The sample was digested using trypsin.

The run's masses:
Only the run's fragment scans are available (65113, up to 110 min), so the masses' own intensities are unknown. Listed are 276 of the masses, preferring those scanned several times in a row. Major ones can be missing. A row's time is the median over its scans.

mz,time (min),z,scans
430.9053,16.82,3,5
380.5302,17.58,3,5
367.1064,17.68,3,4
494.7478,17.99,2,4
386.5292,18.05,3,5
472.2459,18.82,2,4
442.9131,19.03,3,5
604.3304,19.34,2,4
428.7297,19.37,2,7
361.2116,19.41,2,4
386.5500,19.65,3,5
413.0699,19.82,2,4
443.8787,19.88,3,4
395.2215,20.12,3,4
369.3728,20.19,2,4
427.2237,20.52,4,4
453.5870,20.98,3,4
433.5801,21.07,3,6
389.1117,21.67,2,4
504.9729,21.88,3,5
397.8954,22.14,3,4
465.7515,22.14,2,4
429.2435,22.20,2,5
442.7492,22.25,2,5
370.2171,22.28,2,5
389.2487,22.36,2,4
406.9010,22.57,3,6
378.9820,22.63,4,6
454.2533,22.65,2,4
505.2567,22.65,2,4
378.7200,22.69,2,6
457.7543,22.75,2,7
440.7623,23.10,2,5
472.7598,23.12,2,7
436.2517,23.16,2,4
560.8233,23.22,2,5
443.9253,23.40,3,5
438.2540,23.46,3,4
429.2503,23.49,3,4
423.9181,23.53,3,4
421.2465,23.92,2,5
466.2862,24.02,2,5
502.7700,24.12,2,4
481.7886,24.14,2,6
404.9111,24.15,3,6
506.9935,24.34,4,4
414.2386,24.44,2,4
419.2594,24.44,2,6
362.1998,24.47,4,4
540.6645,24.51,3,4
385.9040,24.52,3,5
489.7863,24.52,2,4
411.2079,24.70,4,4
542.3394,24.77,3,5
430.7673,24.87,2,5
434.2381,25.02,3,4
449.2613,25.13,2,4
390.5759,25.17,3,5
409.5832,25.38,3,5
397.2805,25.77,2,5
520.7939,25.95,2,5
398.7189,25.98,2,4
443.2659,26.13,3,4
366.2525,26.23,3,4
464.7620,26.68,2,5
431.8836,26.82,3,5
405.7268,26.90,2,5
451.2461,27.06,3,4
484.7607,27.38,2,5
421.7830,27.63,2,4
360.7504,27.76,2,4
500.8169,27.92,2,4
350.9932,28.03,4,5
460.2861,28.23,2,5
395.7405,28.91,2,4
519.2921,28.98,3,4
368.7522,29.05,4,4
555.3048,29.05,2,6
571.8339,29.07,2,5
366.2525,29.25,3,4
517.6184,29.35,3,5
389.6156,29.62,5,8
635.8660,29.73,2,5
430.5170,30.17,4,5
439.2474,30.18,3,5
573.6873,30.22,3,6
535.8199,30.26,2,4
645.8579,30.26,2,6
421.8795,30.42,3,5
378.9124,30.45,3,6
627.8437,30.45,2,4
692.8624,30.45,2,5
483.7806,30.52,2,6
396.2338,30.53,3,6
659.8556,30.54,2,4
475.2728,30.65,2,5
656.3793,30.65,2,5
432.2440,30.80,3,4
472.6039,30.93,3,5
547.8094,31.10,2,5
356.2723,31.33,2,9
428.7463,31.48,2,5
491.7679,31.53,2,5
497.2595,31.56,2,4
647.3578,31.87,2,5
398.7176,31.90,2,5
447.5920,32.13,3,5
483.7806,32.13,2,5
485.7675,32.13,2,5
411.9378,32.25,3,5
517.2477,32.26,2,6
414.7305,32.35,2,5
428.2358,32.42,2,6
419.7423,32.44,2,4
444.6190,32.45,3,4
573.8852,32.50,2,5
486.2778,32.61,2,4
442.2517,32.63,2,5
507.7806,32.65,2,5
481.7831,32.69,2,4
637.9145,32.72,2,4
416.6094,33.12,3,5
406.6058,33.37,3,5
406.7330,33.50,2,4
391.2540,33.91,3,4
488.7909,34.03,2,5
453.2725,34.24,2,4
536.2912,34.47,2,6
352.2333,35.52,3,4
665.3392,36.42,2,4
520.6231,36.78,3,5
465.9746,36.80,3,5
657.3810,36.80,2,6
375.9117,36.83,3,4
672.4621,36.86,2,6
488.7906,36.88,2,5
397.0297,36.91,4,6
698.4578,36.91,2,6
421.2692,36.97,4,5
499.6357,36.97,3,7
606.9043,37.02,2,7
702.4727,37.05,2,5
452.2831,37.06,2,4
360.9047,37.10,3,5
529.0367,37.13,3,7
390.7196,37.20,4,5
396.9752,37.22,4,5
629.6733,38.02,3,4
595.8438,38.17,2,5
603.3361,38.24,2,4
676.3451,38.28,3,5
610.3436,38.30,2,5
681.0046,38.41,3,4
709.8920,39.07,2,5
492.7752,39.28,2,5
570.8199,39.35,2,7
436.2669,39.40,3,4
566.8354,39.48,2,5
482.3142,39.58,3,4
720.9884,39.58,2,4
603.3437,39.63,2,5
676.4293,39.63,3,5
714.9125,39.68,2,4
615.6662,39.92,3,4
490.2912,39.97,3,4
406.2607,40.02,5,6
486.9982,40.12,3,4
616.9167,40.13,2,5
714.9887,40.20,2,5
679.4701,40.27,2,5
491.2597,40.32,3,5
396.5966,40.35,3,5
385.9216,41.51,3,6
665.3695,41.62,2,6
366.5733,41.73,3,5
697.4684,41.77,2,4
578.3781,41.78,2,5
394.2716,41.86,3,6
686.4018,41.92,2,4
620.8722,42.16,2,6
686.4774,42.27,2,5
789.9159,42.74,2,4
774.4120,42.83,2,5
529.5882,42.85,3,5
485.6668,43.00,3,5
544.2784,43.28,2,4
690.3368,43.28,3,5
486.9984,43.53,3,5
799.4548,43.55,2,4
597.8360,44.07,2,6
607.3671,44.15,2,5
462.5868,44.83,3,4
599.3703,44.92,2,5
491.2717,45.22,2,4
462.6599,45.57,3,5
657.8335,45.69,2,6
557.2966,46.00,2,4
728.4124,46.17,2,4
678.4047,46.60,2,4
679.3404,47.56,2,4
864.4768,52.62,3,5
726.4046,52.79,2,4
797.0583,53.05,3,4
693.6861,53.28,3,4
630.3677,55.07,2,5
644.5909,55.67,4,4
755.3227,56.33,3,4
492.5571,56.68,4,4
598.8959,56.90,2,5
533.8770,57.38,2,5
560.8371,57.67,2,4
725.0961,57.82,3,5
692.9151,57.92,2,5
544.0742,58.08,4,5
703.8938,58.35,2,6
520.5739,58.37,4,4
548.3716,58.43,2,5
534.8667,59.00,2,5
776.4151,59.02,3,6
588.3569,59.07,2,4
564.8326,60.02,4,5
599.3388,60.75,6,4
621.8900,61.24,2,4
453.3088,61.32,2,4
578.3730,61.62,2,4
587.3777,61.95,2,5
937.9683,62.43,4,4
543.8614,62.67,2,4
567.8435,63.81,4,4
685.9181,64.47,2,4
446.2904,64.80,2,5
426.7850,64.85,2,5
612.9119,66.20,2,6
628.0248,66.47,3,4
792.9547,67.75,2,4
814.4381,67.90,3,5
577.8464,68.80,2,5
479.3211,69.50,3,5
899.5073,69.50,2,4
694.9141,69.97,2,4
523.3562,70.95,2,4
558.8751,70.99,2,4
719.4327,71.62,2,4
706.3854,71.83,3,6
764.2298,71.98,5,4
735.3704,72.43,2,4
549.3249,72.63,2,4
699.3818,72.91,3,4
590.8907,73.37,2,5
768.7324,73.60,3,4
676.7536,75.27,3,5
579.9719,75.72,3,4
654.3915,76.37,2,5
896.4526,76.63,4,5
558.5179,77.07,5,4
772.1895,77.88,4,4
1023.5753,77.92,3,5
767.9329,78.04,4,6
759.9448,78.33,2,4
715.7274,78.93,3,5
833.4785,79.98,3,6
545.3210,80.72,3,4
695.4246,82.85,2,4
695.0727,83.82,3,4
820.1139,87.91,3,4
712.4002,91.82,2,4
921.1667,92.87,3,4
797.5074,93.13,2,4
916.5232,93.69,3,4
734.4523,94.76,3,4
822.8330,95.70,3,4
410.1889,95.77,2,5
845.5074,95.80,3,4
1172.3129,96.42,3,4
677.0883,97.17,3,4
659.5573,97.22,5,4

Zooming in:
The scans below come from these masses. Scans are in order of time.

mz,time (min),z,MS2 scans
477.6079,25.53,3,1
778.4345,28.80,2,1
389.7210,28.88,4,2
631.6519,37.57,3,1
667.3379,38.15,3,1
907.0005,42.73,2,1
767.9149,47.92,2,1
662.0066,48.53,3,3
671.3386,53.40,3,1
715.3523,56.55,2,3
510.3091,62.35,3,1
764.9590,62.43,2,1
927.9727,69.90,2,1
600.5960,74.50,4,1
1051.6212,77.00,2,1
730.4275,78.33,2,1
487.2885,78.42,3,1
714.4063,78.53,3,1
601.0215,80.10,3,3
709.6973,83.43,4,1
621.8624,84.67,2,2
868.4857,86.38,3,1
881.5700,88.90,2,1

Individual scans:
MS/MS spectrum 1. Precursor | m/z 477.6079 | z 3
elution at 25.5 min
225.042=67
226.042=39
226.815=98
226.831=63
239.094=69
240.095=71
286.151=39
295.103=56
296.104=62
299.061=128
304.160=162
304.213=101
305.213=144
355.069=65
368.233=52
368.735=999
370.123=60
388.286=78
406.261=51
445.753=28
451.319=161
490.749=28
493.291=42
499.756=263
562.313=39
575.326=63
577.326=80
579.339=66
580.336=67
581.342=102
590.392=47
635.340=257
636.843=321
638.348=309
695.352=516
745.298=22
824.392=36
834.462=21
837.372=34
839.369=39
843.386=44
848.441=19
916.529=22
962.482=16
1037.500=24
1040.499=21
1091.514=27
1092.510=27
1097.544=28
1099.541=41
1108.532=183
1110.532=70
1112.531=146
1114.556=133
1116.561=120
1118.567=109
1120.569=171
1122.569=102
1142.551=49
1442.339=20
Peptide: [TMTpro]-STSDERK[TMTpro] [0.98]
Fragment matches:
  451.319 y1
  304.213 y2²⁺
  368.735 y3²⁺
  493.291 b2
  695.352 b4
  824.392 b5
  490.749 b6²⁺
  590.392 y2-NH3
  834.462 y4-NH3
  562.313 b3-H2O
  962.482 b6-H2O
  305.213 whole tag

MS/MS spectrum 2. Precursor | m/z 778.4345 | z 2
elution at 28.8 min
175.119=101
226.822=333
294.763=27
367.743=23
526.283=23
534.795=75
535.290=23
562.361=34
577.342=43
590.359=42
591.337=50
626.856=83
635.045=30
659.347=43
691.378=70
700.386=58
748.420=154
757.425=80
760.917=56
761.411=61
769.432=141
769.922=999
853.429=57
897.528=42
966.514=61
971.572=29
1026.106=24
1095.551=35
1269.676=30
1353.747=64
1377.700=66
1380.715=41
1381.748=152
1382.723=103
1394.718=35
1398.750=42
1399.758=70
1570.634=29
Peptide: [TMTpro]-REIGHGNLAER [0.99]
Fragment matches:
  175.119 y1
  659.347 y6
  853.429 y8
  966.514 y9
  1095.551 y10
  590.359 b2
  897.528 b5
  534.795 b7²⁺
  591.337 b8²⁺
  626.856 b9²⁺
  1381.748 b10
  691.378 b10²⁺
  526.283 b7-NH3²⁺
  562.361 a2
  1353.747 a10
  769.432 parent-H2O²⁺
  769.922 parent-NH3²⁺

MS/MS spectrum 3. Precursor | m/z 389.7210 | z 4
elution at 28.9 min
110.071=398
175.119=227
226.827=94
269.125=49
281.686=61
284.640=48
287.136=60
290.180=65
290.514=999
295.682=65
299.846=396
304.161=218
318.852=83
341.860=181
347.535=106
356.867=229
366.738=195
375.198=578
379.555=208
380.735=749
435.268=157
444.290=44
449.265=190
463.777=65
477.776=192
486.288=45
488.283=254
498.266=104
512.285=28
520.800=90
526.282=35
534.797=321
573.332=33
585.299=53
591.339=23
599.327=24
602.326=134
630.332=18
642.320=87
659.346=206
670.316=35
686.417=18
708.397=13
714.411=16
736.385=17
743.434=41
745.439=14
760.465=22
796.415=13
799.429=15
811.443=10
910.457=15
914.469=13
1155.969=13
Same neutral mass as scan 2, in a different charge state and at about the same time. The peaks in common include that scan's b7²⁺, b8²⁺, y1 and y6.
Peptide: [TMTpro]-REIGHGNLAER [0.99]
Fragment matches:
  175.119 y1
  304.161 y2
  375.198 y3
  488.283 y4
  602.326 y5
  659.346 y6
  295.682 b2²⁺
  760.465 b4
  380.735 b4²⁺
  449.265 b5²⁺
  299.846 b5³⁺
  477.776 b6²⁺
  318.852 b6³⁺
  534.797 b7²⁺
  356.867 b7³⁺
  591.339 b8²⁺
  287.136 y2-NH3
  585.299 y5-NH3
  642.320 y6-NH3
  573.332 b2-NH3
  686.417 b3-NH3
  743.434 b4-NH3
  526.282 b7-NH3²⁺
  110.071 imm(H)

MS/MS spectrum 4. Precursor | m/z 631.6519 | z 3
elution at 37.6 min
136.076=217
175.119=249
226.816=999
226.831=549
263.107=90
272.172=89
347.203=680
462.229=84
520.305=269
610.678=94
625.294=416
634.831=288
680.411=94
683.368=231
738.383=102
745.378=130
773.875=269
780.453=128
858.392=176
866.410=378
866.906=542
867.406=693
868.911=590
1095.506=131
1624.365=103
Peptide: [TMTpro]-TNYVSRQDYDTAR [0.98]
Fragment matches:
  175.119 y1
  347.203 y3
  462.229 y4
  625.294 y5
  520.305 b2
  683.368 b3
  634.831 b8²⁺
  773.875 b10²⁺
  136.076 imm(Y)

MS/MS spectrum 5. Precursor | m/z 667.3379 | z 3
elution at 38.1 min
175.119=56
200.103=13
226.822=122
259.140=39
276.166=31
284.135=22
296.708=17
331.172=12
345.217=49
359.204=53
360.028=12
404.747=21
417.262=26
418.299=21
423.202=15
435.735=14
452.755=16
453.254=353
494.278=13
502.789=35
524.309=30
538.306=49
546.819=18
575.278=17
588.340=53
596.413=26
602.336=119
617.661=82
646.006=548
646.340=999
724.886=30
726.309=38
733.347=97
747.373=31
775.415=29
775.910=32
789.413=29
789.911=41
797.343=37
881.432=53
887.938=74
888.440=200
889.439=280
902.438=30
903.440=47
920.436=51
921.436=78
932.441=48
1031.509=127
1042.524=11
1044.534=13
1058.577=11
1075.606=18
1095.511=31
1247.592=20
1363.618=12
Peptide: [TMTpro]-IRDTDVAQASSEM[Oxidation]TR [0.99]
Fragment matches:
  175.119 y1
  276.166 y2
  423.202 y3
  726.309 y6
  797.343 y7
  1095.511 y10
  418.299 b1
  345.217 b3²⁺
  453.254 b5²⁺
  502.789 b6²⁺
  1075.606 b7
  538.306 b7²⁺
  602.336 b8²⁺
  724.886 b11²⁺
  789.413 b12²⁺
  259.140 y2-NH3
  359.204 y3-CH4SO
  575.278 y5-CH4SO
  733.347 y7-CH4SO
  932.441 y9-CH4SO
  1031.509 y10-CH4SO
  1247.592 y12-CH4SO
  494.278 b6-NH3²⁺
  1058.577 b7-NH3
  646.006 parent-CH4SO³⁺
  646.340 parent-CH4SO³⁺ 13C
  789.911 b12²⁺ 13C

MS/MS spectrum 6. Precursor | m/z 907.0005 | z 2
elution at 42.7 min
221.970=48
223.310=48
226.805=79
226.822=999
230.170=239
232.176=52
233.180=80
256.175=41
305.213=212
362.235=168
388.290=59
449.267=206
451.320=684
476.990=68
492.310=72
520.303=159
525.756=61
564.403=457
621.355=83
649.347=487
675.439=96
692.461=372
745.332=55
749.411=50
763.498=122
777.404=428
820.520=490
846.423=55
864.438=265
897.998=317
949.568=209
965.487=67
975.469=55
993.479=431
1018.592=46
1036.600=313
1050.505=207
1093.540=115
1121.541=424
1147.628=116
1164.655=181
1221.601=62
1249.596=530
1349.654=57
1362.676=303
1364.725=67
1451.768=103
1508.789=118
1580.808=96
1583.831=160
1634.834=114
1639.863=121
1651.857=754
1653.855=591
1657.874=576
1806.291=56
Peptide: [TMTpro]-GSAEQSEGAQLK[TMTpro] [0.99]
Fragment matches:
  451.320 y1
  564.403 y2
  692.461 y3
  763.498 y4
  820.520 y5
  949.568 y6
  1036.600 y7
  1164.655 y8
  1364.725 y10
  1451.768 y11
  362.235 b1
  449.267 b2
  520.303 b3
  649.347 b4
  777.404 b5
  864.438 b6
  993.479 b7
  1050.505 b8
  1121.541 b9
  1249.596 b10
  1362.676 b11
  675.439 y3-NH3
  1018.592 y7-H2O
  1147.628 y8-NH3
  846.423 b6-H2O
  975.469 b7-H2O
  492.310 a3
  621.355 a4
  749.411 a5
  965.487 a7
  1093.540 a9
  1221.601 a10
  897.998 parent-H2O²⁺
  305.213 whole tag

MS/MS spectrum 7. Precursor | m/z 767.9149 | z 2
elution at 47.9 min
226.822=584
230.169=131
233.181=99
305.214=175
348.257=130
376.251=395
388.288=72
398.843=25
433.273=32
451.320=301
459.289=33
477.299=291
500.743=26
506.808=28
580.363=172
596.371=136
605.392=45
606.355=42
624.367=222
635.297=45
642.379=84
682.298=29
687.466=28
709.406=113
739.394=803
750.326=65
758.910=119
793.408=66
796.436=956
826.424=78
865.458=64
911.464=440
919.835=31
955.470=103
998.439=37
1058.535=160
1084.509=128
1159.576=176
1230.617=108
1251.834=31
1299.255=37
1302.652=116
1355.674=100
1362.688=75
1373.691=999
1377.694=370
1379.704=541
Peptide: [TMTpro]-ATFN[Deamidated]SEEK[TMTpro] [0.99]
Fragment matches:
  451.320 y1
  580.363 y2
  709.406 y3
  796.436 y4
  911.464 y5
  1058.535 y6
  1159.576 y7
  376.251 b1
  477.299 b2
  624.367 b3
  739.394 b4
  826.424 b5
  955.470 b6
  1084.509 b7
  459.289 b2-H2O
  606.355 b3-H2O
  348.257 a1
  596.371 a3
  758.910 parent-H2O²⁺
  305.214 whole tag

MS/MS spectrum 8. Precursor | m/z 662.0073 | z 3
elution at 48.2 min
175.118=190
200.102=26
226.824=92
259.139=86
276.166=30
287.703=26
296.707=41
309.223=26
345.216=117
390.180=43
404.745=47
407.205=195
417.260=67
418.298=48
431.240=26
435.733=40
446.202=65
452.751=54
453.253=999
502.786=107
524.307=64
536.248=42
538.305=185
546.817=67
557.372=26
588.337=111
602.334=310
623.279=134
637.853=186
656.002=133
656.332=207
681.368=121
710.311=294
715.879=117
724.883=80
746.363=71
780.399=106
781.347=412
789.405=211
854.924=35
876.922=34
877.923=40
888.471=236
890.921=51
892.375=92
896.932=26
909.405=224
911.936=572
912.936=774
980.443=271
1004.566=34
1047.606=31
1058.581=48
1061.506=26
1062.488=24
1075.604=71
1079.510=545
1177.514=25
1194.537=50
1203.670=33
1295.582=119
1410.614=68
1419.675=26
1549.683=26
Against scan 5, the neutral mass is about 15.99 Da lighter. The peaks in common include scan 5's b6²⁺, b7, b7²⁺, b8²⁺, b11²⁺, b12²⁺, y1 and y2. Moved by the same mass: that scan's y3 to 407.205, y6 to 710.311, y7 to 781.347, y10 to 1079.510.
Peptide: [TMTpro]-IRDTDVAQASSEMTR [0.99]
Fragment matches:
  175.118 y1
  276.166 y2
  407.205 y3
  536.248 y4
  623.279 y5
  710.311 y6
  781.347 y7
  909.405 y8
  980.443 y9
  1079.510 y10
  1194.537 y11
  1295.582 y12
  1410.614 y13
  418.298 b1
  287.703 b2²⁺
  345.216 b3²⁺
  453.253 b5²⁺
  1004.566 b6
  502.786 b6²⁺
  1075.604 b7
  538.305 b7²⁺
  1203.670 b8
  602.334 b8²⁺
  637.853 b9²⁺
  681.368 b10²⁺
  724.883 b11²⁺
  789.405 b12²⁺
  854.924 b13²⁺
  259.139 y2-NH3
  390.180 y3-NH3
  892.375 y8-NH3
  446.202 y8-H2O²⁺
  1061.506 y10-H2O
  1062.488 y10-NH3
  1177.514 y11-NH3
  1549.683 y14-NH3
  557.372 b2-NH3
  888.471 b5-NH3
  1058.581 b7-NH3
  715.879 b11-H2O²⁺
  780.399 b12-H2O²⁺
  896.932 b14-NH3²⁺
  1047.606 a7
  656.002 parent-H2O³⁺
  656.332 parent-NH3³⁺
  200.102 internal AQ

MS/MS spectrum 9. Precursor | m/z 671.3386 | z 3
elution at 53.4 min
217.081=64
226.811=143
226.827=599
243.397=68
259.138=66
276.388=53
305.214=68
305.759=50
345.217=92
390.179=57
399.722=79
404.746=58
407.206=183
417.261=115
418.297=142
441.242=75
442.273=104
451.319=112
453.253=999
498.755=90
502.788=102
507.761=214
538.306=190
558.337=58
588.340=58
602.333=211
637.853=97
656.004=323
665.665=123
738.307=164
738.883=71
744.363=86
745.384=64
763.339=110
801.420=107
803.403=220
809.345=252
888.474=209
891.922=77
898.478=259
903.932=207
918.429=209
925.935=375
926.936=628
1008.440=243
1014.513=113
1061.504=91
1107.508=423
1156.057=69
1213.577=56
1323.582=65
Peptide: [TMTpro]-IRDTDVAQAS[Formyl]SEMTR [0.45]; or [TMTpro]-IRDTDVAQASS[Formyl]EMTR [0.45]
Too few site-determining ions to place the modification firmly.
Fragment matches for the leading candidate:
  407.206 y3
  738.307 y6
  809.345 y7
  1008.440 y9
  1107.508 y10
  1323.582 y12
  418.297 b1
  345.217 b3²⁺
  453.253 b5²⁺
  502.788 b6²⁺
  538.306 b7²⁺
  602.333 b8²⁺
  637.853 b9²⁺
  738.883 b11²⁺
  803.403 b12²⁺
  259.138 y2-NH3
  390.179 y3-NH3
  888.474 b5-NH3
  665.665 parent-NH3³⁺
  217.081 internal DT
  305.214 whole tag

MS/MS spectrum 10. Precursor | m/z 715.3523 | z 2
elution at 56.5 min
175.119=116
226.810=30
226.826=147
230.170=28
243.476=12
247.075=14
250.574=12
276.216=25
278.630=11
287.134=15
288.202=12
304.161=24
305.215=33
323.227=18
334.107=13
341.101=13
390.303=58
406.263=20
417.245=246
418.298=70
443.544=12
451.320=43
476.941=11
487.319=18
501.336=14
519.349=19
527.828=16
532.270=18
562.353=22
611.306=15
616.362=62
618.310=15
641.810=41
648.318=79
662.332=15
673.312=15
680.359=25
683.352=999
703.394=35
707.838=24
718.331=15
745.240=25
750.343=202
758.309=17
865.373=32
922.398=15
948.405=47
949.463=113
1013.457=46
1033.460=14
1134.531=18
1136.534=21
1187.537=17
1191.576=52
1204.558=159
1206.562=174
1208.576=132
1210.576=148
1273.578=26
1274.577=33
Peptide: [TMTpro]-LM[Oxidation]DSMDLER [0.99]
Fragment matches:
  175.119 y1
  304.161 y2
  417.245 y3
  532.270 y4
  750.343 y6
  865.373 y7
  418.298 b1
  680.359 b3
  1013.457 b6
  287.134 y2-NH3
  948.405 y8-CH4SO
  501.336 b2-CH4SO
  616.362 b3-CH4SO
  703.394 b4-CH4SO
  949.463 b6-CH4SO
  390.303 a1
  683.352 parent-CH4SO²⁺
  334.107 internal DSM
  305.215 whole tag

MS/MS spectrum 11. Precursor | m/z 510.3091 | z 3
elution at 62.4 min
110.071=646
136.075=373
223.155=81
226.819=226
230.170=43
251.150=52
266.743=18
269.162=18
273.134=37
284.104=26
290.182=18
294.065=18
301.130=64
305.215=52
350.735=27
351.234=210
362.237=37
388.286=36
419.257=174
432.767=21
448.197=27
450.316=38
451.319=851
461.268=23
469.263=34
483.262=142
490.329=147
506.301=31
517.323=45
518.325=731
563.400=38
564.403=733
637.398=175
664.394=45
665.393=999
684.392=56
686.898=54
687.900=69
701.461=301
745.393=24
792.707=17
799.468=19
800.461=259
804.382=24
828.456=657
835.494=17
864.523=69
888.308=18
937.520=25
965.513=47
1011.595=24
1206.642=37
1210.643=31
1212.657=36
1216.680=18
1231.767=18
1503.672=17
Peptide: [TMTpro]-GGVFYHLK[TMTpro] [0.99]
Fragment matches:
  451.319 y1
  564.403 y2
  701.461 y3
  351.234 y3²⁺
  864.523 y4
  432.767 y4²⁺
  1011.595 y5
  506.301 y5²⁺
  362.237 b1
  419.257 b2
  518.325 b3
  665.393 b4
  828.456 b5
  965.513 b6
  483.262 b6²⁺
  490.329 a3
  637.398 a4
  800.461 a5
  937.520 a6
  223.155 internal HL-CO
  251.150 internal HL
  273.134 internal YH-CO
  301.130 internal YH
  448.197 internal FYH
  110.071 imm(H)
  136.075 imm(Y)
  305.215 whole tag

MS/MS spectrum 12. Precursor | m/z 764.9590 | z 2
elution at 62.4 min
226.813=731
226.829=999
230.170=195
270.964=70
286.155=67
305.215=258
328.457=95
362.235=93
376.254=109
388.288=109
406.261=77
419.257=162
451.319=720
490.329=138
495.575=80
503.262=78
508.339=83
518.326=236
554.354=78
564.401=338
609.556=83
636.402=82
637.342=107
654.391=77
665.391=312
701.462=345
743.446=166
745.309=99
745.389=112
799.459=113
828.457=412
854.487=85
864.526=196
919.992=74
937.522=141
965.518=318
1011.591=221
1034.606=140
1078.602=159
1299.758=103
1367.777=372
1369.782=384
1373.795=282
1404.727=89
The same neutral mass as scan 11, at another charge and at about the same time. Shared peaks include scan 11's b4, b5, b6, y1, y2, y3, y4 and y5.
Peptide: [TMTpro]-GGVFYHLK[TMTpro] [0.99]
Fragment matches:
  451.319 y1
  564.401 y2
  701.462 y3
  864.526 y4
  1011.591 y5
  362.235 b1
  419.257 b2
  518.326 b3
  665.391 b4
  828.457 b5
  965.518 b6
  1078.602 b7
  490.329 a3
  937.522 a6
  305.215 whole tag

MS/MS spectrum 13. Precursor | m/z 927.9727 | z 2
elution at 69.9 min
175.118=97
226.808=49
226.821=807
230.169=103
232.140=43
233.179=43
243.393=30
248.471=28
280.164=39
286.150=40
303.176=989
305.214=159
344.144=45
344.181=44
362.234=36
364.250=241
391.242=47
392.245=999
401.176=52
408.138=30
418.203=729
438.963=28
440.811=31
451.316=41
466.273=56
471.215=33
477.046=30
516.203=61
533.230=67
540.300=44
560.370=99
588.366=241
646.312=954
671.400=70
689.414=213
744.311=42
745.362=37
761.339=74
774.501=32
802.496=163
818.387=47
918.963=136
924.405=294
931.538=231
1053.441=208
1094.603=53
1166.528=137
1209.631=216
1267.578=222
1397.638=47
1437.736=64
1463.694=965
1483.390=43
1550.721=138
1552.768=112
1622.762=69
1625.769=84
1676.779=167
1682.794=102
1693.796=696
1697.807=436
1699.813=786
Peptide: [TMTpro]-SPVTLEYDLDDAGR [0.99]
Fragment matches:
  175.118 y1
  232.140 y2
  303.176 y3
  418.203 y4
  533.230 y5
  646.312 y6
  761.339 y7
  924.405 y8
  1053.441 y9
  1166.528 y10
  1267.578 y11
  1463.694 y13
  392.245 b1
  588.366 b3
  689.414 b4
  802.496 b5
  931.538 b6
  1094.603 b7
  1209.631 b8
  1437.736 b10
  1552.768 b11
  286.150 y3-NH3
  401.176 y4-NH3
  516.203 y5-NH3
  744.311 y7-NH3
  671.400 b4-H2O
  364.250 a1
  560.370 a3
  774.501 a5
  918.963 parent-H2O²⁺
  344.144 internal DLD
  344.181 internal TLE
  408.138 internal EYD
  540.300 internal PVTLE
  305.214 whole tag

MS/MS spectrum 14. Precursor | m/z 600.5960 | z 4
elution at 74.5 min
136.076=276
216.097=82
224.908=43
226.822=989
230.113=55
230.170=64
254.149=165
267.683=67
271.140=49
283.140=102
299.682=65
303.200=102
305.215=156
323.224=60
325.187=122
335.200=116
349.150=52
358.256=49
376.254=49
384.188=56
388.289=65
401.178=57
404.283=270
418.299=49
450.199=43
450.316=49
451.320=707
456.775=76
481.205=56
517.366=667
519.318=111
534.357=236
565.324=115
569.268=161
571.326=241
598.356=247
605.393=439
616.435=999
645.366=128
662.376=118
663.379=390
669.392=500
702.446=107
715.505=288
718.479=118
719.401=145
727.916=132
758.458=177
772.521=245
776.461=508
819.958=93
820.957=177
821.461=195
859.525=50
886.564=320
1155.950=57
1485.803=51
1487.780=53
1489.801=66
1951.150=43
Peptide: [TMTpro]-VLVVGNPANTNAYIAM[Oxidation]K[TMTpro] [0.99]
Fragment matches:
  451.320 y1
  598.356 y2
  299.682 y2²⁺
  669.392 y3
  335.200 y3²⁺
  404.283 b1
  517.366 b2
  616.435 b3
  715.505 b4
  772.521 b5
  886.564 b6
  534.357 y2-CH4SO
  267.683 y2-CH4SO²⁺
  605.393 y3-CH4SO
  303.200 y3-CH4SO²⁺
  718.479 y4-CH4SO
  216.097 internal NT
  271.140 internal VGN
  283.140 internal NPA
  349.150 internal NAY
  384.188 internal PANT
  401.178 internal ANTN
  450.199 internal TNAY
  569.268 internal PANTNA
  136.076 imm(Y)
  305.215 whole tag

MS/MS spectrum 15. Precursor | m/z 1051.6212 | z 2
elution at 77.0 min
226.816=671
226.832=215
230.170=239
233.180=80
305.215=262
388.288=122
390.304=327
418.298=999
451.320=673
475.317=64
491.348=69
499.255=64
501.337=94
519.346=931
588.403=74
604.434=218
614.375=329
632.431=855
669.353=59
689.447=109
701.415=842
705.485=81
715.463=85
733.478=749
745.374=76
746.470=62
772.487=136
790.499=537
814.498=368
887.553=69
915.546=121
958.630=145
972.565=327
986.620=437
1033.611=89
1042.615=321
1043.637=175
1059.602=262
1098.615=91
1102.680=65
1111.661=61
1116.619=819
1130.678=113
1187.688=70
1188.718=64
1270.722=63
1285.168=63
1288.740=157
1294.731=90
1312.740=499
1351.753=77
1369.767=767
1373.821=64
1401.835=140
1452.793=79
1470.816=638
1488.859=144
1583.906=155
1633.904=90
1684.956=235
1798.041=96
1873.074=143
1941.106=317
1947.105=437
Peptide: [TMTpro]-LTITGPVGSGTLSYK[TMTpro] [0.99]
Fragment matches:
  451.320 y1
  701.415 y3
  814.498 y4
  915.546 y5
  972.565 y6
  1059.602 y7
  1116.619 y8
  1312.740 y10
  1369.767 y11
  1470.816 y12
  1583.906 y13
  1684.956 y14
  418.298 b1
  519.346 b2
  632.431 b3
  733.478 b4
  790.499 b5
  887.553 b6
  986.620 b7
  1043.637 b8
  1130.678 b9
  1187.688 b10
  1288.740 b11
  1401.835 b12
  1488.859 b13
  1098.615 y8-H2O
  1294.731 y10-H2O
  1351.753 y11-H2O
  1452.793 y12-H2O
  501.337 b2-H2O
  715.463 b4-H2O
  772.487 b5-H2O
  1270.722 b11-H2O
  1633.904 b14-H2O
  390.304 a1
  491.348 a2
  604.434 a3
  705.485 a4
  958.630 a7
  1102.680 a9
  1042.615 parent-H2O²⁺
  499.255 internal PVGSGT
  305.215 whole tag

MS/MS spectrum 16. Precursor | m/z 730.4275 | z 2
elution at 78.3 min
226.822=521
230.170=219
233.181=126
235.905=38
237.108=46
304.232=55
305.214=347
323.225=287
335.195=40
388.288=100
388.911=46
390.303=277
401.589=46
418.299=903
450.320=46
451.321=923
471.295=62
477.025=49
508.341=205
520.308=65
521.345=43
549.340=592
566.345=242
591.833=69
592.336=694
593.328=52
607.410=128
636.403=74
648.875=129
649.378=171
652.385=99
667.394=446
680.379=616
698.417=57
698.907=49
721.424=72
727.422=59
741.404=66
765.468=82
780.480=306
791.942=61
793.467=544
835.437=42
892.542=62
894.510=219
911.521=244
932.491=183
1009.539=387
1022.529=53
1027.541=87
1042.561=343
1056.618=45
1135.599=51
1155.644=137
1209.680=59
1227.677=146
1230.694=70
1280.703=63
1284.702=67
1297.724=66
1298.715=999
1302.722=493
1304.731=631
Peptide: [TMTpro]-LMMLTDK[TMTpro] [0.99]
Fragment matches:
  451.321 y1
  566.345 y2
  667.394 y3
  780.480 y4
  911.521 y5
  1042.561 y6
  418.299 b1
  549.340 b2
  680.379 b3
  793.467 b4
  894.510 b5
  1009.539 b6
  649.378 y3-H2O
  390.303 a1
  521.345 a2
  652.385 a3
  765.468 a4
  721.424 parent-H2O²⁺
  305.214 whole tag

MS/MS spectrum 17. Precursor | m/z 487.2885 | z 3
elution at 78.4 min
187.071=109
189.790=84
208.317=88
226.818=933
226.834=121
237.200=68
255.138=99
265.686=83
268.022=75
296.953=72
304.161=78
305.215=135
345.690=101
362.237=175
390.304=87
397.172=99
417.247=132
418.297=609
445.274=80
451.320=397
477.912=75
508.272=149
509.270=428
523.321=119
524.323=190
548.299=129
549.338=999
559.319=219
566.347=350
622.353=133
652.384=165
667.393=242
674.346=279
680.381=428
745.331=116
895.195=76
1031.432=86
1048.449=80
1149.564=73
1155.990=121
Same neutral mass as scan 16, at another charge and at about the same time. Recurring here: scan 16's b1, b2, b3, y1, y2 and y3.
Peptide: [TMTpro]-LMMLTDK[TMTpro] [0.98]
Fragment matches:
  451.320 y1
  566.347 y2
  667.393 y3
  418.297 b1
  549.338 b2
  680.381 b3
  390.304 a1
  652.384 a3
  305.215 whole tag

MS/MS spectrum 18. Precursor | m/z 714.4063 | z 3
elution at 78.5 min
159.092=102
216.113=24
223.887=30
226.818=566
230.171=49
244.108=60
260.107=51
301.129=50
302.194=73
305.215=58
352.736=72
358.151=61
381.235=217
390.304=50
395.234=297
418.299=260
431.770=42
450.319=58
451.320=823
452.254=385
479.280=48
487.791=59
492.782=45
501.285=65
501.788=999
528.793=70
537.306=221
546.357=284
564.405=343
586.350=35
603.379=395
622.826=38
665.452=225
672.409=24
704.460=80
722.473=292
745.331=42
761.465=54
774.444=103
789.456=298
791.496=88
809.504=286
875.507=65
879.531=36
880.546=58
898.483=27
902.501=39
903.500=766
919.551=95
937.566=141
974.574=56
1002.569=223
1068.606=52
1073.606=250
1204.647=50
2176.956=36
Peptide: [TMTpro]-IQGWNVAMGASGTIK[TMTpro] [0.99]
Fragment matches:
  451.320 y1
  564.405 y2
  665.452 y3
  722.473 y4
  809.504 y5
  880.546 y6
  937.566 y7
  1068.606 y8
  418.299 b1
  546.357 b2
  603.379 b3
  789.456 b4
  903.500 b5
  1002.569 b6
  1073.606 b7
  1204.647 b8
  704.460 y4-H2O
  352.736 y4-H2O²⁺
  791.496 y5-H2O
  431.770 y6-H2O²⁺
  919.551 y7-H2O
  586.350 b3-NH3
  390.304 a1
  761.465 a4
  875.507 a5
  974.574 a6
  216.113 internal GW-CO
  244.108 internal GW
  260.107 internal AMG
  301.129 internal WN
  358.151 internal GWN
  159.092 imm(W)
  305.215 whole tag

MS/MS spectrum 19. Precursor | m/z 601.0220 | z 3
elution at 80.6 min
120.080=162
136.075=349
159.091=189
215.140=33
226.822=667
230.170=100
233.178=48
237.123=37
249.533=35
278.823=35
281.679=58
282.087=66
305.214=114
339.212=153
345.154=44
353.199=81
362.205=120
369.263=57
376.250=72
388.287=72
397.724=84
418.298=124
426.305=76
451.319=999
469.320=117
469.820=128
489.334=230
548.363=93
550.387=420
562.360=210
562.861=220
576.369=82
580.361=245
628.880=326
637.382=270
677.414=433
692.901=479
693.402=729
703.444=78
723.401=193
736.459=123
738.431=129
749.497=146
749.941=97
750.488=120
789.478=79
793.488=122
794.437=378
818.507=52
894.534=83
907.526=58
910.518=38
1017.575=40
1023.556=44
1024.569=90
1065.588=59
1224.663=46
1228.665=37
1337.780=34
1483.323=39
Peptide: [TMTpro]-AM[Oxidation]SLAITGWVK[TMTpro] [0.99]
Fragment matches:
  451.319 y1
  550.387 y2
  736.459 y3
  793.488 y4
  894.534 y5
  376.250 b1
  723.401 b4
  794.437 b5
  907.526 b6
  1065.588 b8
  345.154 internal TGW
  159.091 imm(W)
  305.214 whole tag

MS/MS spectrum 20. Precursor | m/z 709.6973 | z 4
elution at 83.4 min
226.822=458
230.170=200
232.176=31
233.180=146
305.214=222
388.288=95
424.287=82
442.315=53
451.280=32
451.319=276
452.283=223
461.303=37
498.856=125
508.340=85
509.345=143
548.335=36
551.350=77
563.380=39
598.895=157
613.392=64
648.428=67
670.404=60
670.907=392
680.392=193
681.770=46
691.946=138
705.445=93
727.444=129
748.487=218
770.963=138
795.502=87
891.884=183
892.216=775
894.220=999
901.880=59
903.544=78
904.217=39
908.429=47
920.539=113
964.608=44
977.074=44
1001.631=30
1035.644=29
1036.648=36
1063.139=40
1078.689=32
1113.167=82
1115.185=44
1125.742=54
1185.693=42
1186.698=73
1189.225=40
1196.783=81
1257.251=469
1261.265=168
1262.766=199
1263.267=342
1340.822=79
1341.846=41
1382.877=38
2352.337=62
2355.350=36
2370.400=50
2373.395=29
Peptide: [TMTpro]-FVEIK[TMTpro]DLSVAELK[TMTpro]K[TMTpro] [0.99]
Fragment matches:
  451.319 y1
  442.315 y2²⁺
  498.856 y3²⁺
  1125.742 y4
  563.380 y4²⁺
  1196.783 y5
  598.895 y5²⁺
  648.428 y6²⁺
  1382.877 y7
  691.946 y7²⁺
  748.487 y8²⁺
  681.770 y10³⁺
  1078.689 y11²⁺
  795.502 y13³⁺
  452.283 b1
  551.350 b2
  680.392 b3
  613.392 b5²⁺
  670.907 b6²⁺
  727.444 b7²⁺
  770.963 b8²⁺
  920.539 b11²⁺
  977.074 b12²⁺
  424.287 a1
  705.445 parent-NH3⁴⁺
  305.214 whole tag

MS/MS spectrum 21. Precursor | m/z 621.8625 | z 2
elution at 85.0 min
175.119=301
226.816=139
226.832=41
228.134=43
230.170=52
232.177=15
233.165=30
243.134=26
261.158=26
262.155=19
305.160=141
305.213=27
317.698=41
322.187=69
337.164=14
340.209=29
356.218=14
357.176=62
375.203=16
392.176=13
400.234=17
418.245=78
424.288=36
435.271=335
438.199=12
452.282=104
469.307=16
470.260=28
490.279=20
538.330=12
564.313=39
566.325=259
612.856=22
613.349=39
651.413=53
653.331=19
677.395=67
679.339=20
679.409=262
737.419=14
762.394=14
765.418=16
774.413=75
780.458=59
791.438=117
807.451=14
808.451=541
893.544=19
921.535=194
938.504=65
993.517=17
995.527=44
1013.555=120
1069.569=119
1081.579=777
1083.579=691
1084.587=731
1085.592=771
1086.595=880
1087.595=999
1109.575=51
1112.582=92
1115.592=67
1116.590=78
Peptide: [TMTpro]-FNLELFR [0.99]
Fragment matches:
  175.119 y1
  322.187 y2
  435.271 y3
  564.313 y4
  677.395 y5
  791.438 y6
  452.282 b1
  566.325 b2
  679.409 b3
  808.451 b4
  921.535 b5
  305.160 y2-NH3
  418.245 y3-NH3
  774.413 y6-NH3
  424.288 a1
  538.330 a2
  651.413 a3
  780.458 a4
  893.544 a5
  612.856 parent-H2O²⁺
  613.349 parent-NH3²⁺
  356.218 internal LEL
  357.176 internal NLE
  470.260 internal NLEL
  305.213 whole tag

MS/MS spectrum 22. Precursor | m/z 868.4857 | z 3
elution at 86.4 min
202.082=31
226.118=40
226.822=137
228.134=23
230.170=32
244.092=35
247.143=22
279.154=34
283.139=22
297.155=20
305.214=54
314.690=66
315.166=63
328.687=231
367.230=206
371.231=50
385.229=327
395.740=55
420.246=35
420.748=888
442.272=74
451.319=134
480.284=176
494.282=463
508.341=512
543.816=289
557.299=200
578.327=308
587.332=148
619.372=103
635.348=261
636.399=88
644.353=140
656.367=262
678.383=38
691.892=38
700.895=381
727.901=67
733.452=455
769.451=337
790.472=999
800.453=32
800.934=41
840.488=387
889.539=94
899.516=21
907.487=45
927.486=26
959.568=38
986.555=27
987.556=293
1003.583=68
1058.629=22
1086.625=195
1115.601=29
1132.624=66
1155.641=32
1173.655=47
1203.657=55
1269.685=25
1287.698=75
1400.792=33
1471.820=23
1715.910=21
Peptide: [TMTpro]-HDVIAFVSNLAENVGPQGK[TMTpro] [0.99]
Fragment matches:
  451.319 y1
  508.341 y2
  636.399 y3
  733.452 y4
  367.230 y4²⁺
  790.472 y5
  395.740 y5²⁺
  889.539 y6
  1003.583 y7
  1132.624 y8
  1203.657 y9
  442.272 b1
  557.299 b2
  279.154 b2²⁺
  656.367 b3
  328.687 b3²⁺
  769.451 b4
  385.229 b4²⁺
  840.488 b5
  420.748 b5²⁺
  987.556 b6
  494.282 b6²⁺
  1086.625 b7
  543.816 b7²⁺
  1173.655 b8
  587.332 b8²⁺
  1287.698 b9
  644.353 b9²⁺
  1400.792 b10
  700.895 b10²⁺
  1471.820 b11
  800.934 b12²⁺
  907.487 b14²⁺
  619.372 y3-NH3
  986.555 y7-NH3
  1115.601 y8-NH3
  1155.641 b8-H2O
  578.327 b8-H2O²⁺
  1269.685 b9-H2O
  635.348 b9-H2O²⁺
  691.892 b10-H2O²⁺
  727.901 b11-NH3²⁺
  927.486 b15-NH3²⁺
  1058.629 a7
  202.082 internal SN
  226.118 internal PQ
  228.134 internal NL
  244.092 internal EN
  247.143 internal FV
  283.139 internal GPQ
  297.155 internal SNL-H2O
  315.166 internal SNL
  305.214 whole tag

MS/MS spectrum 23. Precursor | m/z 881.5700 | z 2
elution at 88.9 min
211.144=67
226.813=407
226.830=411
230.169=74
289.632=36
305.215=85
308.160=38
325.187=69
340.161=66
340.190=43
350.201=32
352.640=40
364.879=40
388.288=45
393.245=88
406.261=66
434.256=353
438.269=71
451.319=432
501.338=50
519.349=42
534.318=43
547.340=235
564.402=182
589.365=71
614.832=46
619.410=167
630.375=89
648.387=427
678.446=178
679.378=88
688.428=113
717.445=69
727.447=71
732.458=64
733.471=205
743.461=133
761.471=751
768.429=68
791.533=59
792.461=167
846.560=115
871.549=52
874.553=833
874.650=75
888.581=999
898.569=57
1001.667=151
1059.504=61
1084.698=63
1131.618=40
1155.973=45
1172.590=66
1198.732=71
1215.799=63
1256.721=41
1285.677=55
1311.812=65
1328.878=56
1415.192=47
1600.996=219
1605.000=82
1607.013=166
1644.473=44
Peptide: [TMTpro]-ELTLLPLNIK[TMTpro] [0.99]
Fragment matches:
  451.319 y1
  564.402 y2
  678.446 y3
  791.533 y4
  888.581 y5
  1001.667 y6
  501.338 y6²⁺
  1215.799 y8
  1328.878 y9
  434.256 b1
  547.340 b2
  648.387 b3
  761.471 b4
  874.553 b5
  1084.698 b7
  1198.732 b8
  1311.812 b9
  871.549 y5-NH3
  630.375 b3-H2O
  743.461 b4-H2O
  406.261 a1
  519.349 a2
  733.471 a4
  846.560 a5
  211.144 internal LP
  325.187 internal PLN
  438.269 internal LPLN
  305.215 whole tag

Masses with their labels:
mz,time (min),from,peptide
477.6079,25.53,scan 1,[TMTpro]-STSDERK[TMTpro]
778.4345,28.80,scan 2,[TMTpro]-REIGHGNLAER
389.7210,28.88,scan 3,[TMTpro]-REIGHGNLAER
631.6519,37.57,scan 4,[TMTpro]-TNYVSRQDYDTAR
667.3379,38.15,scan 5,[TMTpro]-IRDTDVAQASSEM[Oxidation]TR
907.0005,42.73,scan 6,[TMTpro]-GSAEQSEGAQLK[TMTpro]
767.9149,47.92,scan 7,[TMTpro]-ATFN[Deamidated]SEEK[TMTpro]
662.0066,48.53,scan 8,[TMTpro]-IRDTDVAQASSEMTR
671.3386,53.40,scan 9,[TMTpro]-IRDTDVAQAS[Formyl]SEMTR (site uncertain)
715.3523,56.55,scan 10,[TMTpro]-LM[Oxidation]DSMDLER
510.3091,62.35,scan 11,[TMTpro]-GGVFYHLK[TMTpro]
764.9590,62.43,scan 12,[TMTpro]-GGVFYHLK[TMTpro]
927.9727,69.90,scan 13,[TMTpro]-SPVTLEYDLDDAGR
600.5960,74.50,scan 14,[TMTpro]-VLVVGNPANTNAYIAM[Oxidation]K[TMTpro]
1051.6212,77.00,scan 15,[TMTpro]-LTITGPVGSGTLSYK[TMTpro]
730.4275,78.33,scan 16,[TMTpro]-LMMLTDK[TMTpro]
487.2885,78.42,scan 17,[TMTpro]-LMMLTDK[TMTpro]
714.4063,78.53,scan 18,[TMTpro]-IQGWNVAMGASGTIK[TMTpro]
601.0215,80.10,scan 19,[TMTpro]-AM[Oxidation]SLAITGWVK[TMTpro]
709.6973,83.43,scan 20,[TMTpro]-FVEIK[TMTpro]DLSVAELK[TMTpro]K[TMTpro]
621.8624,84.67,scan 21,[TMTpro]-FNLELFR
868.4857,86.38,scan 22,[TMTpro]-HDVIAFVSNLAENVGPQGK[TMTpro]
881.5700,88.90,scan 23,[TMTpro]-ELTLLPLNIK[TMTpro]